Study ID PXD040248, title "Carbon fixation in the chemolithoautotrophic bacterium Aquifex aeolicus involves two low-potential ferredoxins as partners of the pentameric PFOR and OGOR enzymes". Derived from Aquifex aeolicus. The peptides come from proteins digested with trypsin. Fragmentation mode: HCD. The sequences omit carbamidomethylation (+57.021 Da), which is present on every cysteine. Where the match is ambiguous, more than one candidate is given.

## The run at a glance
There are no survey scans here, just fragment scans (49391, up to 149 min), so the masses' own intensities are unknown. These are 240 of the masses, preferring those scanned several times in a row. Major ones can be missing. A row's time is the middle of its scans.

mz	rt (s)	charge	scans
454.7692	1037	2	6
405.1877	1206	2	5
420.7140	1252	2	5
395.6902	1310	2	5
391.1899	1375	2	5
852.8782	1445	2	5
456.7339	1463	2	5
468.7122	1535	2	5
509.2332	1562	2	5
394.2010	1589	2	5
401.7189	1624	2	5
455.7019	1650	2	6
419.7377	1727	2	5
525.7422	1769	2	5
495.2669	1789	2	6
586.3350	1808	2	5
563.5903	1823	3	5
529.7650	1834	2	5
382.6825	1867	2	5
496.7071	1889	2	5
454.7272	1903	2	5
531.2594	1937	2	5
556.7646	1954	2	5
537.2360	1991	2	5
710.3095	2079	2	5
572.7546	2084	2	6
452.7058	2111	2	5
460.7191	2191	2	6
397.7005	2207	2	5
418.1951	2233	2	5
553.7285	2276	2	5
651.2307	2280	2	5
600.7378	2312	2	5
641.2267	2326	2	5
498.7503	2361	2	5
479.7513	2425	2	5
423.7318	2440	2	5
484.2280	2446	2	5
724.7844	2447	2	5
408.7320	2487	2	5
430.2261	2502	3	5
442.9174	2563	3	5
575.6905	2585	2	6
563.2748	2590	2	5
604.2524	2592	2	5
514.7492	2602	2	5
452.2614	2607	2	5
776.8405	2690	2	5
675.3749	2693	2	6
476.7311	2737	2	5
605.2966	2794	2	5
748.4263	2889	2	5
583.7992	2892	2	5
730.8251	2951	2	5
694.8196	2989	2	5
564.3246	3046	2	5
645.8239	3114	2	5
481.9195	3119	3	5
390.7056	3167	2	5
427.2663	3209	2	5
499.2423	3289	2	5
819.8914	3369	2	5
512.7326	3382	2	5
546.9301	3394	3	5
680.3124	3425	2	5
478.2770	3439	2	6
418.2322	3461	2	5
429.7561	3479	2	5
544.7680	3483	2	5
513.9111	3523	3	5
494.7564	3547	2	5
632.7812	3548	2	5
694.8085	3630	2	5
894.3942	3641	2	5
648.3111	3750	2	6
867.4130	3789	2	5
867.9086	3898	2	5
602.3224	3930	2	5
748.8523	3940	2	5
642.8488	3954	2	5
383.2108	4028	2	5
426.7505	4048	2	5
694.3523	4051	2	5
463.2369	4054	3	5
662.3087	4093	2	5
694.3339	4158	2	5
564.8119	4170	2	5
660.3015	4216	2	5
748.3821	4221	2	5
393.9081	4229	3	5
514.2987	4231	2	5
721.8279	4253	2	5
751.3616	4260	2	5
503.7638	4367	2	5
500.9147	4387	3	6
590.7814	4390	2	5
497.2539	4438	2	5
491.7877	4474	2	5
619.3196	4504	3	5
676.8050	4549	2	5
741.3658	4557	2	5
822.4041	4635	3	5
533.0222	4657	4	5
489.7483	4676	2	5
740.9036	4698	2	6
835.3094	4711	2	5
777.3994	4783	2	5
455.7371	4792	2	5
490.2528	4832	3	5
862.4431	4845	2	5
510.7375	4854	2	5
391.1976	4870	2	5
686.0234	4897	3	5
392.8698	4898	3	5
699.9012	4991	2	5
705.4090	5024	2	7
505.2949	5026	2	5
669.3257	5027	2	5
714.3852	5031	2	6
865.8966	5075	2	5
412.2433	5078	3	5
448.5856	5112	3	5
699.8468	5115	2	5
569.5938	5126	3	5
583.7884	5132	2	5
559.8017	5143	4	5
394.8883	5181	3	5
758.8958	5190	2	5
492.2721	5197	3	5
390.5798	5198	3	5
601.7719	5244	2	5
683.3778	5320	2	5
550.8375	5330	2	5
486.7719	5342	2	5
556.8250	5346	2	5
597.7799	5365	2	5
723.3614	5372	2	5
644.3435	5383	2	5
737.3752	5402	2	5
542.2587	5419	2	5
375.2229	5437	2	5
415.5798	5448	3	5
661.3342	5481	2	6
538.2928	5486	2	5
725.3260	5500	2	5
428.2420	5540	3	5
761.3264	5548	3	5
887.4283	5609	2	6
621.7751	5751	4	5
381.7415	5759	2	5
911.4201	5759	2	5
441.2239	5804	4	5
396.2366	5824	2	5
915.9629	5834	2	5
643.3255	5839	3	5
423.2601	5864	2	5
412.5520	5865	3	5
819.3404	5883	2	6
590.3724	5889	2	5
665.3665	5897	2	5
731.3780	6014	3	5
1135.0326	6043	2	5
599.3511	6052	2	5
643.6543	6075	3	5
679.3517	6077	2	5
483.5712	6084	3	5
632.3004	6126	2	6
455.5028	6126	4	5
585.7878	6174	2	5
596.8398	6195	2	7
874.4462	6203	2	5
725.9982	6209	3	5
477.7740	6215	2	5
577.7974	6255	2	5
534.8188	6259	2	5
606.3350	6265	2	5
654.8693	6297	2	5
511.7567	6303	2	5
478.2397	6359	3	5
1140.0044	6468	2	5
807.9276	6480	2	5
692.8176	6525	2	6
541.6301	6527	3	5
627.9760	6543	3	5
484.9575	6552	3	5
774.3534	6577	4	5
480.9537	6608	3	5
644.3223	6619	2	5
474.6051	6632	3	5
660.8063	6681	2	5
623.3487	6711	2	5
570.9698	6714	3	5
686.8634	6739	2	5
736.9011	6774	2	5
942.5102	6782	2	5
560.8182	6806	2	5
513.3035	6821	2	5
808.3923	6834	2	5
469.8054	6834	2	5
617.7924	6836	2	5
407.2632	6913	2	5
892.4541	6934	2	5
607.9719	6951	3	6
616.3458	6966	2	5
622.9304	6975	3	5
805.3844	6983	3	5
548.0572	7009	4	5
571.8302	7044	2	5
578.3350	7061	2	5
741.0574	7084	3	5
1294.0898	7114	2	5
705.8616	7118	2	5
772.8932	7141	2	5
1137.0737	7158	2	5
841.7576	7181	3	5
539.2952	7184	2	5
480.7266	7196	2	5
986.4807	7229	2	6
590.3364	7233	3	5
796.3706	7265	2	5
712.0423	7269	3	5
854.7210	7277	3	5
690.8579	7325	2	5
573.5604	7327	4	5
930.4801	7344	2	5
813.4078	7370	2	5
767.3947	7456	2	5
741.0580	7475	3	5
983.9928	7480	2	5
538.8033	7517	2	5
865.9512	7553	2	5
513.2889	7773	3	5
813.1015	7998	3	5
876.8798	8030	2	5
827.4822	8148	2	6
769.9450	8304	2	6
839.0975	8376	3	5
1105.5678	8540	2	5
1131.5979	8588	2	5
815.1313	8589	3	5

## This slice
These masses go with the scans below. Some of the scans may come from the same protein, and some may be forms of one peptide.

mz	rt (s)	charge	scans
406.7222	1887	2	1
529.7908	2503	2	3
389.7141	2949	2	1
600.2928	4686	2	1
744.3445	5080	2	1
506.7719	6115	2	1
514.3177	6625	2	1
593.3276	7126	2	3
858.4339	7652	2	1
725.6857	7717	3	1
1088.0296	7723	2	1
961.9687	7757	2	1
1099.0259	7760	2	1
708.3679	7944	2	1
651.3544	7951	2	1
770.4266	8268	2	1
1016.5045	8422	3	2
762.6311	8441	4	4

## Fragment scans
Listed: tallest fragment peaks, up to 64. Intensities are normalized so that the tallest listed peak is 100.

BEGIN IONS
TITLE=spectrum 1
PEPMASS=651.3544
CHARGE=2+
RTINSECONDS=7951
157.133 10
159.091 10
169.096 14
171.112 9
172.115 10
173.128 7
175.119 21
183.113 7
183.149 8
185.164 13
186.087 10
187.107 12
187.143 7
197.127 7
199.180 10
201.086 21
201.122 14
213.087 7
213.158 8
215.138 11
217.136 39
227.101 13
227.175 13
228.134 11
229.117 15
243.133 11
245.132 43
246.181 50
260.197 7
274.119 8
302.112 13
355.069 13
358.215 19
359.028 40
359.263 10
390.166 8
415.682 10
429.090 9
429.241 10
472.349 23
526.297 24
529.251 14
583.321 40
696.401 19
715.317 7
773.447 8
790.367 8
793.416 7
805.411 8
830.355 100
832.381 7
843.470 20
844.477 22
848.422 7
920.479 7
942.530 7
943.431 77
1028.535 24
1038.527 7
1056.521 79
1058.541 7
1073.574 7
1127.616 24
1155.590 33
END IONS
Identified fragments: y2 (246.181); y3 (359.263); y4 (472.349); y6 (773.447); b4 (529.251); b6 (830.355); b6^2+ (415.682); b7 (943.431); b8 (1056.521); b9 (1155.590); b8-18 (1038.527); immonium W (159.091)
Putative peptide: RDAWWDLLVK
Estimated confidence: almost certain
From: Outer membrane protein assembly factor BamA (omp, O67326)
Probably co-isolated: MILVFLGPPGAGK, charge 2, m/z 650.38; its peaks: b2 (245.132); b3 (358.215); y5 (429.241); y6 (526.297); y7 (583.321); y8 (696.401); y9 (843.470)

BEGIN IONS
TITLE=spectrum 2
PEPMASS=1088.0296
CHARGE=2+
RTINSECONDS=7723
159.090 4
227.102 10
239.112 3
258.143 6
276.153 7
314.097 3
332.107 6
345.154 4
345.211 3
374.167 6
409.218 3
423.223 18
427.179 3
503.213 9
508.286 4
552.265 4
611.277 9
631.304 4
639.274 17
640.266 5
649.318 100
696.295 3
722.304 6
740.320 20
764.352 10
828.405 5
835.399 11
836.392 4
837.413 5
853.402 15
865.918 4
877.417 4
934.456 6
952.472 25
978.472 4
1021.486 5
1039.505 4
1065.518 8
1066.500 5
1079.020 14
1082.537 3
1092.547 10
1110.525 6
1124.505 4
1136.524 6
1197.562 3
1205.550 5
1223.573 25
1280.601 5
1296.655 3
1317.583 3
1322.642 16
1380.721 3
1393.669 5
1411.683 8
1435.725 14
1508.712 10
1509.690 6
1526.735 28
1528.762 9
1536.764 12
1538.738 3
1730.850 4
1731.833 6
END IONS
Identified fragments: y2 (276.153); y3 (423.223); y4 (552.265); y5 (649.318); y6 (764.352); y7 (877.417); y8 (978.472); y9 (1065.518); y10 (1136.524); y11 (1223.573); y12 (1322.642); y13 (1435.725); y14 (1536.764); y15^2+ (837.413); y16 (1730.850); y16^2+ (865.918); b3 (332.107); b6 (639.274); b7 (740.320); b8 (853.402); b9 (952.472); b10 (1039.505); b11 (1110.525); b12 (1197.562); b14 (1411.683); b15 (1526.735); y2-18 (258.143); y5-18 (631.304); y11-18 (1205.550); y15-18^2+ (828.405); b3-18 (314.097); b4-18 (427.179); b7-18 (722.304); b8-18 (835.399); b9-18 (934.456); b10-18 (1021.486); b11-18 (1092.547); b13-18 (1280.601); b14-18 (1393.669); b15-18 (1508.712); a6 (611.277); a11 (1082.537); parent-18^2+ (1079.020); int PE (227.102); int HT (239.112); int PEF (374.167); int TIGH (409.218); int PEFE (503.213)
Putative peptide: DDTIGHTLVSASTLDPEFEK
Estimated confidence: almost certain
From: Large ribosomal subunit protein uL18 (rplR, O67564)

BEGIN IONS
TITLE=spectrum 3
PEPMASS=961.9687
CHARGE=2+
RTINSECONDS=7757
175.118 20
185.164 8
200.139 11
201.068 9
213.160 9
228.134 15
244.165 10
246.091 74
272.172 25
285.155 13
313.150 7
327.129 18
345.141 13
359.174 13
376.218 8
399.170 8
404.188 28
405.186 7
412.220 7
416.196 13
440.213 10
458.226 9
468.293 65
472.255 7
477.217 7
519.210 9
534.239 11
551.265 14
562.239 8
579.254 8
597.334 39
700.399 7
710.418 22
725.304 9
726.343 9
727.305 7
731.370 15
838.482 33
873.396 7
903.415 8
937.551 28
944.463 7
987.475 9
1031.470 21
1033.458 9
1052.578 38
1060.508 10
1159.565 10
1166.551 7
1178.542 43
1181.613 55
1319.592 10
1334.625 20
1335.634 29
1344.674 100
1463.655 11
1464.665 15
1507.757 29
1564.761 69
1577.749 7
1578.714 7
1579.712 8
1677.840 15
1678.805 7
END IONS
Identified fragments: y1 (175.118); y2 (272.172); y4 (468.293); y5 (597.334); y6 (710.418); y7 (838.482); y8 (937.551); y9 (1052.578); y10 (1181.613); y11 (1344.674); y12 (1507.757); y13 (1564.761); y14 (1677.840); b2 (246.091); b3 (359.174); b4 (416.196); b5 (579.254); b4-17 (399.170); b5-17 (562.239); b6-17 (725.304); a5 (551.265); int NL-28 (200.139); int NL (228.134); int NLG (285.155)
Putative peptide: MNLGYYEDVQIEPVPR
Estimated confidence: almost certain
From: Outer membrane protein assembly factor BamA (omp, O67326)

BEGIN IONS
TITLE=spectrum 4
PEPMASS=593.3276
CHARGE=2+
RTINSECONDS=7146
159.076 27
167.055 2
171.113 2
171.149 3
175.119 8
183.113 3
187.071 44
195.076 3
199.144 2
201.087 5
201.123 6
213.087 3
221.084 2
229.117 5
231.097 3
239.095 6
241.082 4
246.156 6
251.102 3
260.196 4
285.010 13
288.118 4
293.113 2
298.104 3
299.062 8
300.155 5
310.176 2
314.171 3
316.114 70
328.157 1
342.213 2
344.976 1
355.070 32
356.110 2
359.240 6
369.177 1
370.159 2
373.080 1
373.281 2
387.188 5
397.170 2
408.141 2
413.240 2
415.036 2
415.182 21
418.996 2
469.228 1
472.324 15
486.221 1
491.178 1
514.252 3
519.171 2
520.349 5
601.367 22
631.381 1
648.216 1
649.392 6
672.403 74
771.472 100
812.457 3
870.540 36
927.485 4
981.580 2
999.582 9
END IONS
Identified fragments: y1 (175.119); y2 (246.156); y3 (359.240); y4 (472.324); y5 (601.367); y6 (672.403); y7 (771.472); y8 (870.540); y9 (999.582); b2 (187.071); b3 (316.114); b4 (415.182); b5 (514.252); y3-17 (342.213); y9-18 (981.580); b3-18 (298.104); b4-18 (397.170); a2 (159.076); a3 (288.118); a4 (387.188); int VA (171.113); int VV-28 (171.149); int VV (199.144); int AE (201.087); int EV-28 (201.123); int EV (229.117); int AEV (300.155); int AEI (314.171); int VAEI (413.240)
Putative peptide: DAEVVAEIIAR
Estimated confidence: almost certain
From: Large ribosomal subunit protein uL18 (rplR, O67564)

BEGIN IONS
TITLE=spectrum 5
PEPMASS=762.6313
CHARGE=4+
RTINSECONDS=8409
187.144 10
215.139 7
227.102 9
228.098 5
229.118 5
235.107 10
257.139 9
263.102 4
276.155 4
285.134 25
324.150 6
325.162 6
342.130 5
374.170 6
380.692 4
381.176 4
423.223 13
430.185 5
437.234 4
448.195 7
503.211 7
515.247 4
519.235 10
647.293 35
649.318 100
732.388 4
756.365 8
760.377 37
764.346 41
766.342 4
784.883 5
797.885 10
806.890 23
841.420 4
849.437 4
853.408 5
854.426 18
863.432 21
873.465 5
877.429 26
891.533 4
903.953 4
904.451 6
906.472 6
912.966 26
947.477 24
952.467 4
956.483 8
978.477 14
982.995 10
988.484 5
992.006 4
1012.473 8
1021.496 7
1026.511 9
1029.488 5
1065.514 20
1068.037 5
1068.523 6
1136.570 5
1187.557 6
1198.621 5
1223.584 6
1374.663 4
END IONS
Relative to scan 2, the neutral mass is about 872.45 Da heavier. Shared peaks include scan 2's y2, y3, y5, y6, y7, y8, y9 and y11.
Identified fragments: y2 (276.155); y3 (423.223); y5 (649.318); y5^2+ (325.162); y6 (764.346); y7 (877.429); y8 (978.477); y9 (1065.514); y11 (1223.584); b2 (285.134); b3 (448.195); b4 (519.235); b5 (647.293); b5^2+ (324.150); b6 (760.377); b6^2+ (380.692); b7 (873.465); b7^2+ (437.234); b8 (988.484); b12 (1374.663); b13^2+ (756.365); b14^2+ (806.890); b15^2+ (863.432); b16^2+ (912.966); b17^2+ (956.483); b18^2+ (992.006); b3-18 (430.185); b14-18^2+ (797.885); b15-18^2+ (854.426); b16-18^2+ (903.953); b16-17^2+ (904.451); b17-18^2+ (947.477); b18-18^2+ (982.995); b19-18^2+ (1026.511); a2 (257.139); int TI-28 (187.144); int TI (215.139); int PE (227.102); int ID (229.118); int YA (235.107); int DPE (342.130); int PEF (374.170); int PEFE (503.211)
Putative peptide: HFYAQIIDDTIGHTLVSASTLDPEFEK
Estimated confidence: almost certain
From: Large ribosomal subunit protein uL18 (rplR, O67564)

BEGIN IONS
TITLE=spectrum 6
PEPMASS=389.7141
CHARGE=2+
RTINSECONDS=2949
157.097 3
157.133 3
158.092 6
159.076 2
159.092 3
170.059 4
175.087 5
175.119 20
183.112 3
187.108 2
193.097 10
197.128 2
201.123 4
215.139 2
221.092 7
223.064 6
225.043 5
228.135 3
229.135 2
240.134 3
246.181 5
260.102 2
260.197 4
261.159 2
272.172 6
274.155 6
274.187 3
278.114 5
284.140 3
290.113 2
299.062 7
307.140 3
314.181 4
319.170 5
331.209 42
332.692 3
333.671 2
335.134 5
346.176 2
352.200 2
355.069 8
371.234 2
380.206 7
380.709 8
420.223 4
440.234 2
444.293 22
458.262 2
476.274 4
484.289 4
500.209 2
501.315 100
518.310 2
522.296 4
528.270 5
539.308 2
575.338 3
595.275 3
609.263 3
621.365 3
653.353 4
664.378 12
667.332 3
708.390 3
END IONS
Identified fragments: y1 (175.119); y2 (274.187); y3 (331.209); y4 (444.293); y5 (501.315); y6 (664.378); y6^2+ (332.692); b3 (278.114); b4 (335.134); y1-17 (158.092); y3-17 (314.181); y5-17 (484.289); b3-18 (260.102); a4 (307.140); parent-18^2+ (380.709); int GV (157.097); int GY-28 (193.097); int GY (221.092); int GIG (228.135)
Putative peptide: GGYGIGVR
Estimated confidence: almost certain
From: Outer membrane protein assembly factor BamA (omp, O67326)

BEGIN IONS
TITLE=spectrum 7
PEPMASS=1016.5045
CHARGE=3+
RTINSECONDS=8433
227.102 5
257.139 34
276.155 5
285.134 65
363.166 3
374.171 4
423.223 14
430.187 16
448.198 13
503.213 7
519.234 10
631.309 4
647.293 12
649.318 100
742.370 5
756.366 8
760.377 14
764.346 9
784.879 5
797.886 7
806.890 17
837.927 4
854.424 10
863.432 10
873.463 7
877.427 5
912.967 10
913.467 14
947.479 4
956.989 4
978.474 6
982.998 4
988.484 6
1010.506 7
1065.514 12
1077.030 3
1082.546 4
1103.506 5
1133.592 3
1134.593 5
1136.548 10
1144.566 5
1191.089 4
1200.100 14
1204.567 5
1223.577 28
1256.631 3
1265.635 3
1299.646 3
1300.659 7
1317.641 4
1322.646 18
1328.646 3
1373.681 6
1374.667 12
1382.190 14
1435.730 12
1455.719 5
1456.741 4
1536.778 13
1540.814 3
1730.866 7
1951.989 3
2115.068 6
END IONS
The same neutral mass as scan 5, at another charge and at about the same time. The peaks in common include that scan's y2, y3, y5, y6, y7, y8, y9 and y11.
Identified fragments: y2 (276.155); y3 (423.223); y5 (649.318); y6 (764.346); y7 (877.427); y8 (978.474); y9 (1065.514); y10 (1136.548); y11 (1223.577); y12 (1322.646); y13 (1435.730); y14 (1536.778); y16 (1730.866); y21^2+ (1144.566); y24^2+ (1300.659); y25^2+ (1382.190); y26^2+ (1455.719); b2 (285.134); b3 (448.198); b4 (519.234); b5 (647.293); b6 (760.377); b7 (873.463); b8 (988.484); b9 (1103.506); b10 (1204.567); b11 (1317.641); b12 (1374.667); b13^2+ (756.366); b14^2+ (806.890); b15^2+ (863.432); b16^2+ (912.967); b22^2+ (1200.100); y5-18 (631.309); y17-18^2+ (913.467); y23-17^2+ (1256.631); y25-17^2+ (1373.681); b3-18 (430.187); b6-18 (742.370); b11-18 (1299.646); b14-18^2+ (797.886); b15-18^2+ (854.424); b17-18^2+ (947.479); b18-18^2+ (982.998); b20-18^2+ (1077.030); b22-18^2+ (1191.089); a2 (257.139); parent-18^3+ (1010.506); int PE (227.102); int YAQ (363.166); int PEF (374.171); int PEFE (503.213)
Putative peptide: HFYAQIIDDTIGHTLVSASTLDPEFEK
Estimated confidence: almost certain
From: Large ribosomal subunit protein uL18 (rplR, O67564)

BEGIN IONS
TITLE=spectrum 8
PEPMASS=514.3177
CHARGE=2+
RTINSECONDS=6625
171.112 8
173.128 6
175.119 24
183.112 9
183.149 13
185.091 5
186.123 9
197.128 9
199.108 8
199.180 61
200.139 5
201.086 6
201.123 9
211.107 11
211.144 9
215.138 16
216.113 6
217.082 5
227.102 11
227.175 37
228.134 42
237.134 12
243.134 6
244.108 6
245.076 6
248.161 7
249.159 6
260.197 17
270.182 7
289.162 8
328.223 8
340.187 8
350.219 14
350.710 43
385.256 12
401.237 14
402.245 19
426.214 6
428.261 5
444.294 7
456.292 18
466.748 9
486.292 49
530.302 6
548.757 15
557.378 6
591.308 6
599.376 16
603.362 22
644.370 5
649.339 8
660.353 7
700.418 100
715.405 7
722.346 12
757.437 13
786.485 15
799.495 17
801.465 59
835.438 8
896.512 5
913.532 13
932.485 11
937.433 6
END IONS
Identified fragments: y1 (175.119); y3 (385.256); y4 (456.292); y5 (603.362); y6 (700.418); y6^2+ (350.710); y7 (801.465); y7^2+ (401.237); b2 (227.175); b3 (328.223); a2 (199.180); int TP-28 (171.112); int PI-28 (183.149); int IT-18 (197.128); int TP (199.108); int PI (211.144); int IT (215.138)
Putative peptide: IITPFAPIR
Estimated confidence: almost certain
From: Outer membrane protein assembly factor BamA (omp, O67326)

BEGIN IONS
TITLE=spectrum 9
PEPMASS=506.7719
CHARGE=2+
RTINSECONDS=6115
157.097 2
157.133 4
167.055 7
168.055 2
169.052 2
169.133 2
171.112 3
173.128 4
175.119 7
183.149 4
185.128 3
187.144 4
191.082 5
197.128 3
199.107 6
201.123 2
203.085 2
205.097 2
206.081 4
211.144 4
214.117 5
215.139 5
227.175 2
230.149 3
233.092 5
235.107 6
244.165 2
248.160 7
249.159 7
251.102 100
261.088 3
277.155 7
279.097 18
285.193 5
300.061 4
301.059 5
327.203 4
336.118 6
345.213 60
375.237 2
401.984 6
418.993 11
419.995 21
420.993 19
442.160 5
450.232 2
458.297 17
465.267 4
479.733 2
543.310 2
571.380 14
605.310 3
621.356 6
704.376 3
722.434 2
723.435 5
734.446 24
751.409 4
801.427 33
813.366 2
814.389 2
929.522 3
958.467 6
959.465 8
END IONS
Identified fragments: y2 (248.160); y3 (345.213); y4 (458.297); y5 (571.380); y6 (734.446); b2 (279.097); b3 (442.160); y2-18 (230.149); y3-18 (327.203); b2-18 (261.088); a2 (251.102); int PT-28 (171.112); int LP-28 (183.149); int PT (199.107); int LP (211.144); int LL (227.175); int YL-28 (249.159); int YL (277.155)
Putative peptide: DYYLLPTK
Estimated confidence: almost certain
From: Outer membrane protein assembly factor BamA (omp, O67326)

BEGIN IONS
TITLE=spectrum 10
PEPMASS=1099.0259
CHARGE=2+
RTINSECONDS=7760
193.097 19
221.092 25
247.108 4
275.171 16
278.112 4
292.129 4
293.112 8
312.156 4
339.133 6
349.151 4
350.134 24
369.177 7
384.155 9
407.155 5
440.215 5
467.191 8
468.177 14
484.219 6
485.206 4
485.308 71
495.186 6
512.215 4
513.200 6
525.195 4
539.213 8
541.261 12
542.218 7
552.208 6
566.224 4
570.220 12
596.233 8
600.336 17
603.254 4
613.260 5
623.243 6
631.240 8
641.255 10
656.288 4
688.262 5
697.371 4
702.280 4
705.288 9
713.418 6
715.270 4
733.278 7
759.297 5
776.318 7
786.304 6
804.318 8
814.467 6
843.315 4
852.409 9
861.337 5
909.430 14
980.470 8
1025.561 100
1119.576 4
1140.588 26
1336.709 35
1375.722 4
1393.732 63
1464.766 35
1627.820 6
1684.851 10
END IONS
Identified fragments: y3 (275.171); y5 (485.308); y6 (600.336); y7 (713.418); y8 (814.467); y10 (1025.561); y11 (1140.588); y13 (1336.709); y14 (1393.732); y14^2+ (697.371); y15 (1464.766); y16 (1627.820); y17 (1684.851); b2 (221.092); b3 (350.134); b4 (513.200); b5 (570.220); b6 (733.278); b7 (804.318); b8 (861.337); y14-18 (1375.722); y19-17^2+ (980.470); b4-18 (495.186); b5-18 (552.208); b6-18 (715.270); b7-18 (786.304); a2 (193.097); a4 (485.206); a6 (705.288); a7 (776.318); int GYA (292.129); int YE (293.112); int PVD (312.156); int GYAG (349.151); int GPVD (369.177); int YGY (384.155); int PNTLD (541.261)
Putative peptide: GYEYGYAGPVDPNTLDPIGAK
Estimated confidence: almost certain
From: Outer membrane protein assembly factor BamA (omp, O67326)

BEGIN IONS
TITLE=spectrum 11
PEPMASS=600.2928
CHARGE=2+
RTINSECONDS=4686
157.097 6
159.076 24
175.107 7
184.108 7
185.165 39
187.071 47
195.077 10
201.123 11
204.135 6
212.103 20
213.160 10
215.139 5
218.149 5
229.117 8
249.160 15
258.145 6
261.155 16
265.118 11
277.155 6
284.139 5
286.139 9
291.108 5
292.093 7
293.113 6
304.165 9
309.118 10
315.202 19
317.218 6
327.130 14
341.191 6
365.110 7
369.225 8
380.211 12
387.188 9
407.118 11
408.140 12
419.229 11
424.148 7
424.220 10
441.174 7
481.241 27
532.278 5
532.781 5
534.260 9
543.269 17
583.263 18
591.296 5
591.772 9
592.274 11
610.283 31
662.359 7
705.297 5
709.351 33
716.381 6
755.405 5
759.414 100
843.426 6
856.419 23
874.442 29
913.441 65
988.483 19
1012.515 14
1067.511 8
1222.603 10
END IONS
Identified fragments: y2 (204.135); y3 (261.155); y4 (424.220); y5 (481.241); y6 (610.283); y7 (709.351); y8 (856.419); y9 (913.441); y10 (1012.515); b2 (187.071); b3 (286.139); y6-18 (592.274); a2 (159.076); a3 (258.145); int VGF (304.165)
Putative peptide: GEVGFVEGYGGK via the M+1 peak
Estimated confidence: almost certain
From: Outer membrane protein assembly factor BamA (omp, O67326)

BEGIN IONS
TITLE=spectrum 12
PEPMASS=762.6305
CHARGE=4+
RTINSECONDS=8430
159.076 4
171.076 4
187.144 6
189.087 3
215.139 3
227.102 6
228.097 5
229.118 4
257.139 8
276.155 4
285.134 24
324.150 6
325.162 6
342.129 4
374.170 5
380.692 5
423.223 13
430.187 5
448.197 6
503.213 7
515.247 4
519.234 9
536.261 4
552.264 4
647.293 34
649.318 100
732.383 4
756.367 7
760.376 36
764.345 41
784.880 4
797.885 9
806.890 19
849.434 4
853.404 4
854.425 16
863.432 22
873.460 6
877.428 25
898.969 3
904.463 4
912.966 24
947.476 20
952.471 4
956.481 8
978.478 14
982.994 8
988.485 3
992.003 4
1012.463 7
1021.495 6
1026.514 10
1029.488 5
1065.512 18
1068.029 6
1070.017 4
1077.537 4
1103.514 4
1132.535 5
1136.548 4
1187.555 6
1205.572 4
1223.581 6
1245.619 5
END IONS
Same neutral mass as scan 7, in a different charge state and at about the same time. Recurring here: scan 7's y3, y5, y6, y7, y8, y9, y10 and y11.
Identified fragments: y2 (276.155); y3 (423.223); y4 (552.264); y5 (649.318); y5^2+ (325.162); y6 (764.345); y7 (877.428); y8 (978.478); y9 (1065.512); y10 (1136.548); y11 (1223.581); b2 (285.134); b3 (448.197); b4 (519.234); b5 (647.293); b5^2+ (324.150); b6 (760.376); b6^2+ (380.692); b7 (873.460); b8 (988.485); b9 (1103.514); b13^2+ (756.367); b14^2+ (806.890); b15^2+ (863.432); b16^2+ (912.966); b17^2+ (956.481); b18^2+ (992.003); y11-18 (1205.572); b3-18 (430.187); b14-18^2+ (797.885); b15-18^2+ (854.425); b17-18^2+ (947.476); b18-18^2+ (982.994); b19-18^2+ (1026.514); a2 (257.139); a6 (732.383); int SA (159.076); int ST-18 (171.076); int TI-28 (187.144); int ST (189.087); int TI (215.139); int PE (227.102); int ID (229.118); int DPE (342.129); int PEF (374.170); int PEFE (503.213)
Putative peptide: HFYAQIIDDTIGHTLVSASTLDPEFEK
Estimated confidence: almost certain
From: Large ribosomal subunit protein uL18 (rplR, O67564)

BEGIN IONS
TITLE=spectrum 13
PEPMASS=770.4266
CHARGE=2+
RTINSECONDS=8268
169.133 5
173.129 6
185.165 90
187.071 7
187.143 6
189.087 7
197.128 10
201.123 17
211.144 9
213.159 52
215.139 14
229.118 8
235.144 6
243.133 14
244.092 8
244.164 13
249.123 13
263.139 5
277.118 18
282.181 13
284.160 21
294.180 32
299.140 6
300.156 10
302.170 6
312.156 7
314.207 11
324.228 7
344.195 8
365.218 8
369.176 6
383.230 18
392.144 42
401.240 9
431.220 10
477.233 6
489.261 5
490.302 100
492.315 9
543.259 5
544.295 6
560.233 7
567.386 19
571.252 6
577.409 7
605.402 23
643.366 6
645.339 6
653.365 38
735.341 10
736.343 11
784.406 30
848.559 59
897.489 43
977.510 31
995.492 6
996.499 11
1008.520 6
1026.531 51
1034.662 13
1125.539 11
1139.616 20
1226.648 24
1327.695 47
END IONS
Identified fragments: y2 (294.180); y4 (490.302); y5 (653.365); y6 (784.406); y7 (897.489); y8 (1026.531); y9 (1139.616); y10 (1226.648); y11 (1327.695); b2 (213.159); b3 (314.207); b4 (401.240); b6 (643.366); y8-18 (1008.520); b4-18 (383.230); a2 (185.165); int PV-28 (169.133); int SL-28 (173.129); int IT-28 (187.143); int TS (189.087); int PV (197.128); int SL (201.123); int IT (215.139); int LE (243.133); int ITS-18 (284.160); int ITS (302.170); int PVF (344.195)
Putative peptide: VITSLELMYPVFK
Estimated confidence: almost certain
From: Outer membrane protein assembly factor BamA (omp, O67326)
Probably co-isolated: FEDISVPLAPLLPK, charge 2, m/z 769.94; its peaks: y2 (244.164); b2 (277.118); b3 (392.144); y5 (567.386); y8 (848.559); y10 (1034.662)

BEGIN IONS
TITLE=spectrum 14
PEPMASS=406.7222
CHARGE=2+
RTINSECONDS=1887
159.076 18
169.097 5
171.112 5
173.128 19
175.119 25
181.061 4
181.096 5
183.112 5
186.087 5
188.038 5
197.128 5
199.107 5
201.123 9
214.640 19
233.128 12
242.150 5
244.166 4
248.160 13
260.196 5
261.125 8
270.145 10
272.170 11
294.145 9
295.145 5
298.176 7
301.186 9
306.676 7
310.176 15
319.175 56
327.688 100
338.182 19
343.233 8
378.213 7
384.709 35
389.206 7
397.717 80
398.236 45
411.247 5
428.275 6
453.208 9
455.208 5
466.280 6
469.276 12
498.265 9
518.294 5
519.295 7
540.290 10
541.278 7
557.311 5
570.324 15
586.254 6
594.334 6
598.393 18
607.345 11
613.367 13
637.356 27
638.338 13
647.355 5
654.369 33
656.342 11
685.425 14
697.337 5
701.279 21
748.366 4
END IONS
Identified fragments: y1 (175.119); y2 (272.170); y3 (428.275); y4 (557.311); y5 (654.369); y5^2+ (327.688); y6^2+ (378.213); b2 (159.076); b5 (541.278); b6 (638.338); y3-17 (411.247); y4-17 (540.290); y5-17^2+ (319.175); parent-18^2+ (397.717); int TP-28 (171.112); int TP-18 (181.096); int TP (199.107)
Putative peptide: GTPERPR
Estimated confidence: almost certain
From: Large ribosomal subunit protein uL18 (rplR, O67564)

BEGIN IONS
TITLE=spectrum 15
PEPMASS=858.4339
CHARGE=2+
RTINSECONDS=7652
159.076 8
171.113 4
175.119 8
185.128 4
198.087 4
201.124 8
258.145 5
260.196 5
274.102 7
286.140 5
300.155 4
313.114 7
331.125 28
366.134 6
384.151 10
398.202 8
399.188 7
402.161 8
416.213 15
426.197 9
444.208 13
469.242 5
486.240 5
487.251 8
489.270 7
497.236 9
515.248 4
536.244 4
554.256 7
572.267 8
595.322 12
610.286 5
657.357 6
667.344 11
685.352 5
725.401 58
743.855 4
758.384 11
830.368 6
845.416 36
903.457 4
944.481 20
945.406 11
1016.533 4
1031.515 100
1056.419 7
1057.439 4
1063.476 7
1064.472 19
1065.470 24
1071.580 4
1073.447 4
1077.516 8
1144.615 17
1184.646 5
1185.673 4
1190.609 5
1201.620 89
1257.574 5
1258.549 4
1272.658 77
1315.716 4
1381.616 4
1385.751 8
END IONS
Identified fragments: y1 (175.119); y5 (595.322); y6 (758.384); y7 (845.416); y8 (944.481); y9 (1031.515); y11 (1201.620); y12 (1272.658); y13 (1385.751); b2 (159.076); b4 (331.125); b5 (444.208); b6 (515.248); b7 (572.267); b8 (685.352); b3-18 (198.087); b4-18 (313.114); b5-18 (426.197); b6-18 (497.236); b7-18 (554.256); b8-18 (667.344); a5 (416.213); a6 (487.251); a8 (657.357); int GI (171.113); int IA (185.128); int IS (201.124); int GIS (258.145); int TGD (274.102); int GDI (286.140); int DIA (300.155)
Putative peptide: GTGDIAGISVSYGSLYR
Estimated confidence: almost certain
From: Outer membrane protein assembly factor BamA (omp, O67326)

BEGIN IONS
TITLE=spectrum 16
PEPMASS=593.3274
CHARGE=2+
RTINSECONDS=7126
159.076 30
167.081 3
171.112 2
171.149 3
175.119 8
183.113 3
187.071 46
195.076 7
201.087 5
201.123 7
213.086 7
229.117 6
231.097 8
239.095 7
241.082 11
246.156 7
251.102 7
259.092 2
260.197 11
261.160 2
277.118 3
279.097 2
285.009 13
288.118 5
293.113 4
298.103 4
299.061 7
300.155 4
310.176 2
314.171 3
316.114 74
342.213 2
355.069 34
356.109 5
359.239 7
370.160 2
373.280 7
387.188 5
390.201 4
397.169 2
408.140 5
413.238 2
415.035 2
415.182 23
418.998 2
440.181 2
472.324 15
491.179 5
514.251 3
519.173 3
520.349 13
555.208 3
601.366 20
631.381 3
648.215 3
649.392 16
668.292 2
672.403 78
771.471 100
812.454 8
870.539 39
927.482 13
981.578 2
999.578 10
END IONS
Same precursor as scan 4 and at about the same time. Recurring here: scan 4's y2, y3, y4, y5, y6, y7, y8 and y9.
Identified fragments: y1 (175.119); y2 (246.156); y3 (359.239); y4 (472.324); y5 (601.366); y6 (672.403); y7 (771.471); y8 (870.539); y9 (999.578); b2 (187.071); b3 (316.114); b4 (415.182); b5 (514.251); y3-17 (342.213); y9-18 (981.578); b3-18 (298.103); b4-18 (397.169); a2 (159.076); a3 (288.118); a4 (387.188); int VA (171.112); int AE (201.087); int EV-28 (201.123); int EV (229.117); int AEV (300.155); int AEI (314.171); int VAEI (413.238)
Putative peptide: DAEVVAEIIAR
Estimated confidence: almost certain
From: Large ribosomal subunit protein uL18 (rplR, O67564)

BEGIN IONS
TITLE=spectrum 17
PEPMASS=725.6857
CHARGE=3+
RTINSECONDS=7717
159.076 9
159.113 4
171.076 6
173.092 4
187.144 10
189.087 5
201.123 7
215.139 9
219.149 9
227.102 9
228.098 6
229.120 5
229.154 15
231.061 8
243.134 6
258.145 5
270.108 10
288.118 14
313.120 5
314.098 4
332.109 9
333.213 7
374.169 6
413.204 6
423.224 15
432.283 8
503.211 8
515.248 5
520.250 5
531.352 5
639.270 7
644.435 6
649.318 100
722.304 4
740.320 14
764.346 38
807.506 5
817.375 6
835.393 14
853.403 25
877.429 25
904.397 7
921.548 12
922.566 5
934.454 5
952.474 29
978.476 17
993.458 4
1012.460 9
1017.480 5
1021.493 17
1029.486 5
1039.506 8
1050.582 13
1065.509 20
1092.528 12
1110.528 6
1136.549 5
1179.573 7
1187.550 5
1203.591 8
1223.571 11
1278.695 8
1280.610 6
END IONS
Same neutral mass as scan 2, at another charge and at about the same time. The peaks in common include scan 2's y3, y5, y6, y7, y8, y9, y10 and y11.
Identified fragments: y3 (423.224); y5 (649.318); y6 (764.346); y7 (877.429); y8 (978.476); y9 (1065.509); y10 (1136.549); y11 (1223.571); b2 (231.061); b3 (332.109); b6 (639.270); b7 (740.320); b8 (853.403); b9 (952.474); b10 (1039.506); b10^2+ (520.250); y2-18 (258.145); b3-18 (314.098); b7-18 (722.304); b8-18 (835.393); b9-18 (934.454); b10-18 (1021.493); b11-18 (1092.528); b12-18 (1179.573); b13-18 (1280.610); int SA (159.076); int ST-18 (171.076); int TI-28 (187.144); int ST (189.087); int LD-28 (201.123); int TI (215.139); int PE (227.102); int LD (229.120); int PEF (374.169); int PEFE (503.211)
Putative peptide: DDTIGHTLVSASTLDPEFEK
Estimated confidence: almost certain
From: Large ribosomal subunit protein uL18 (rplR, O67564)

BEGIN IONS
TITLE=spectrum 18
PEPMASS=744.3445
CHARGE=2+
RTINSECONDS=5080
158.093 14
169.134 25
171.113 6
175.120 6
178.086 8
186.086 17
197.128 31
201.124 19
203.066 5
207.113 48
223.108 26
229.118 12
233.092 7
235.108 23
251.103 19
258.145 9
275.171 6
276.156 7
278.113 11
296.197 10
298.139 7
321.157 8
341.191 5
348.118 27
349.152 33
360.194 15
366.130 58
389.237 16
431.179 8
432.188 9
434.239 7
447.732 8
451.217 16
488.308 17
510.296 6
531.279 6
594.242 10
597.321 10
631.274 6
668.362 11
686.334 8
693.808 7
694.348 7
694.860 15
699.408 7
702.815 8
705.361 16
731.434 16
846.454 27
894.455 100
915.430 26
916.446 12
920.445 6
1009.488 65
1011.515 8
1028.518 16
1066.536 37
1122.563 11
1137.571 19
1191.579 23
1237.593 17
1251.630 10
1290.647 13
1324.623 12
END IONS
Identified fragments: y4 (510.296); y5 (597.321); y6 (668.362); y8 (894.455); y8^2+ (447.732); y9 (1009.488); y10 (1122.563); y11 (1237.593); y12 (1324.623); b2 (251.103); b3 (366.130); b5 (594.242); b2-18 (233.092); b3-18 (348.118); a2 (223.108); int PEA (298.139); int SDID (431.179); int STYV (451.217)
Putative peptide: YSDIDPEASTYVK
Estimated confidence: highly likely
From: Outer membrane protein assembly factor BamA (omp, O67326)

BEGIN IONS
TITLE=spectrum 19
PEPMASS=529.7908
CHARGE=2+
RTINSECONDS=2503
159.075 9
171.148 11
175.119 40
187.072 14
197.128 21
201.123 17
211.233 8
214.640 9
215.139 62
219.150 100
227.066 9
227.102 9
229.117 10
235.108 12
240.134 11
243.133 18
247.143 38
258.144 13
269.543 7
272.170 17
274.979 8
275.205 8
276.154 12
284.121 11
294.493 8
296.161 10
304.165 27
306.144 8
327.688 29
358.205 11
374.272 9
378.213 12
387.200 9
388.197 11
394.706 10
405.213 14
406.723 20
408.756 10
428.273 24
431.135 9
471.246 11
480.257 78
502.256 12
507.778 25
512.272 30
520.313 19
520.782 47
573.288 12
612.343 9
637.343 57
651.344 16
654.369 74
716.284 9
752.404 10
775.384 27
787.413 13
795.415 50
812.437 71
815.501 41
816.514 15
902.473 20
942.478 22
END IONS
Compared with scan 14, the neutral mass is about 246.14 Da heavier. Recurring here: that scan's y1, y2, y3, y5, y5^2+ and y6^2+. Shifted by that mass: that scan's b2 to 405.213 (b4 here), b5 to 787.413 (b7 here).
Identified fragments: y1 (175.119); y2 (272.170); y3 (428.273); y5 (654.369); y5^2+ (327.688); y6^2+ (378.213); y7 (812.437); y7^2+ (406.723); y8^2+ (480.257); b2 (247.143); b3 (304.165); b4 (405.213); b7 (787.413); y5-17 (637.343); y7-17 (795.415); y8-17 (942.478); b4-18 (387.200); a2 (219.150); parent-18^2+ (520.782); int GT (159.075); int PE (227.102); int FGT (306.144)
Putative peptide: VFGTPERPR
Estimated confidence: almost certain
From: Large ribosomal subunit protein uL18 (rplR, O67564)

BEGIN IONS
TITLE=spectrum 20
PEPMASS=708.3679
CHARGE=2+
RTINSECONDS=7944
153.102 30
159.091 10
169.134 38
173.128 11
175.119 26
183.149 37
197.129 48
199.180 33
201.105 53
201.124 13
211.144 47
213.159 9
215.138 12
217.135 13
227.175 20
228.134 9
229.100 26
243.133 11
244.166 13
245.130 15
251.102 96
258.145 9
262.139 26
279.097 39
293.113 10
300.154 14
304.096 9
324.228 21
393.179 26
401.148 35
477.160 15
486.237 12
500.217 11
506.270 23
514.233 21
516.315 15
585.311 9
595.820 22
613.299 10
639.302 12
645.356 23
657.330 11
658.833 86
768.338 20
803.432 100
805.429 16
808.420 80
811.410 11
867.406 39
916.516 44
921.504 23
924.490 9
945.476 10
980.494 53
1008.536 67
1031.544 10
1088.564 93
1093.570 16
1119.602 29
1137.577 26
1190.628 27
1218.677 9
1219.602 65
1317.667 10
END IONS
Identified fragments: y2 (262.139); y3 (393.179); y7 (803.432); y8 (916.516); y9 (1031.544); y10 (1088.564); y11 (1219.602); y12^2+ (658.833); b2 (197.129); b5 (500.217); b6 (613.299); a2 (169.134); int MGD (304.096); int PMGD (401.148); int PMGDL (514.233); int PSILMD (657.330)
Putative peptide: VPMGDLPSILMDK
Estimated confidence: almost certain
From: Uncharacterized protein aq_255 (aq_255, O66616)
Probably co-isolated: ILPLIVEAYEEK, charge 2, m/z 708.90; its peaks: b2 (227.175); b3 (324.228); y5 (639.302); y6 (768.338); y7 (867.406); y8 (980.494); y9 (1093.570); y10 (1190.628)

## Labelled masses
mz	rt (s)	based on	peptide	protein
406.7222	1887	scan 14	GTPERPR	rplR
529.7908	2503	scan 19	VFGTPERPR	rplR
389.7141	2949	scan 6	GGYGIGVR	omp
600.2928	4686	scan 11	GEVGFVEGYGGK via the M+1 peak	omp
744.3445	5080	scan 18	YSDIDPEASTYVK	omp
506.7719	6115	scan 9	DYYLLPTK	omp
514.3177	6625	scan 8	IITPFAPIR	omp
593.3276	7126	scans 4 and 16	DAEVVAEIIAR	rplR
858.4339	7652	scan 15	GTGDIAGISVSYGSLYR	omp
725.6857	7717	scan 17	DDTIGHTLVSASTLDPEFEK	rplR
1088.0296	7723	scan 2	DDTIGHTLVSASTLDPEFEK	rplR
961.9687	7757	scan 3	MNLGYYEDVQIEPVPR	omp
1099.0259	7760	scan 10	GYEYGYAGPVDPNTLDPIGAK	omp
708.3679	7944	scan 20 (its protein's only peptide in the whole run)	VPMGDLPSILMDK	aq_255 (rests on one peptide)
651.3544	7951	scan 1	RDAWWDLLVK	omp
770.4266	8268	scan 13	VITSLELMYPVFK	omp
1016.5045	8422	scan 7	HFYAQIIDDTIGHTLVSASTLDPEFEK	rplR
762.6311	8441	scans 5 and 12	HFYAQIIDDTIGHTLVSASTLDPEFEK	rplR

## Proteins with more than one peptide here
- Scans 1, 3, 6, 8, 9, 10, 11, 13, 15 and 18: 10 peptides of Outer membrane protein assembly factor BamA (omp, O67326). These scans cover residues 417-442, 476-492, 556-568, 589-596, 643-654, 672-692, 695-707 and 735-751 of its 778 residues.
- Scans 2, 4, 5, 7, 12, 14, 16, 17 and 19: 5 peptides of Large ribosomal subunit protein uL18 (rplR, O67564). These scans cover residues 22-30, 39-65 and 77-87 of its 124 residues.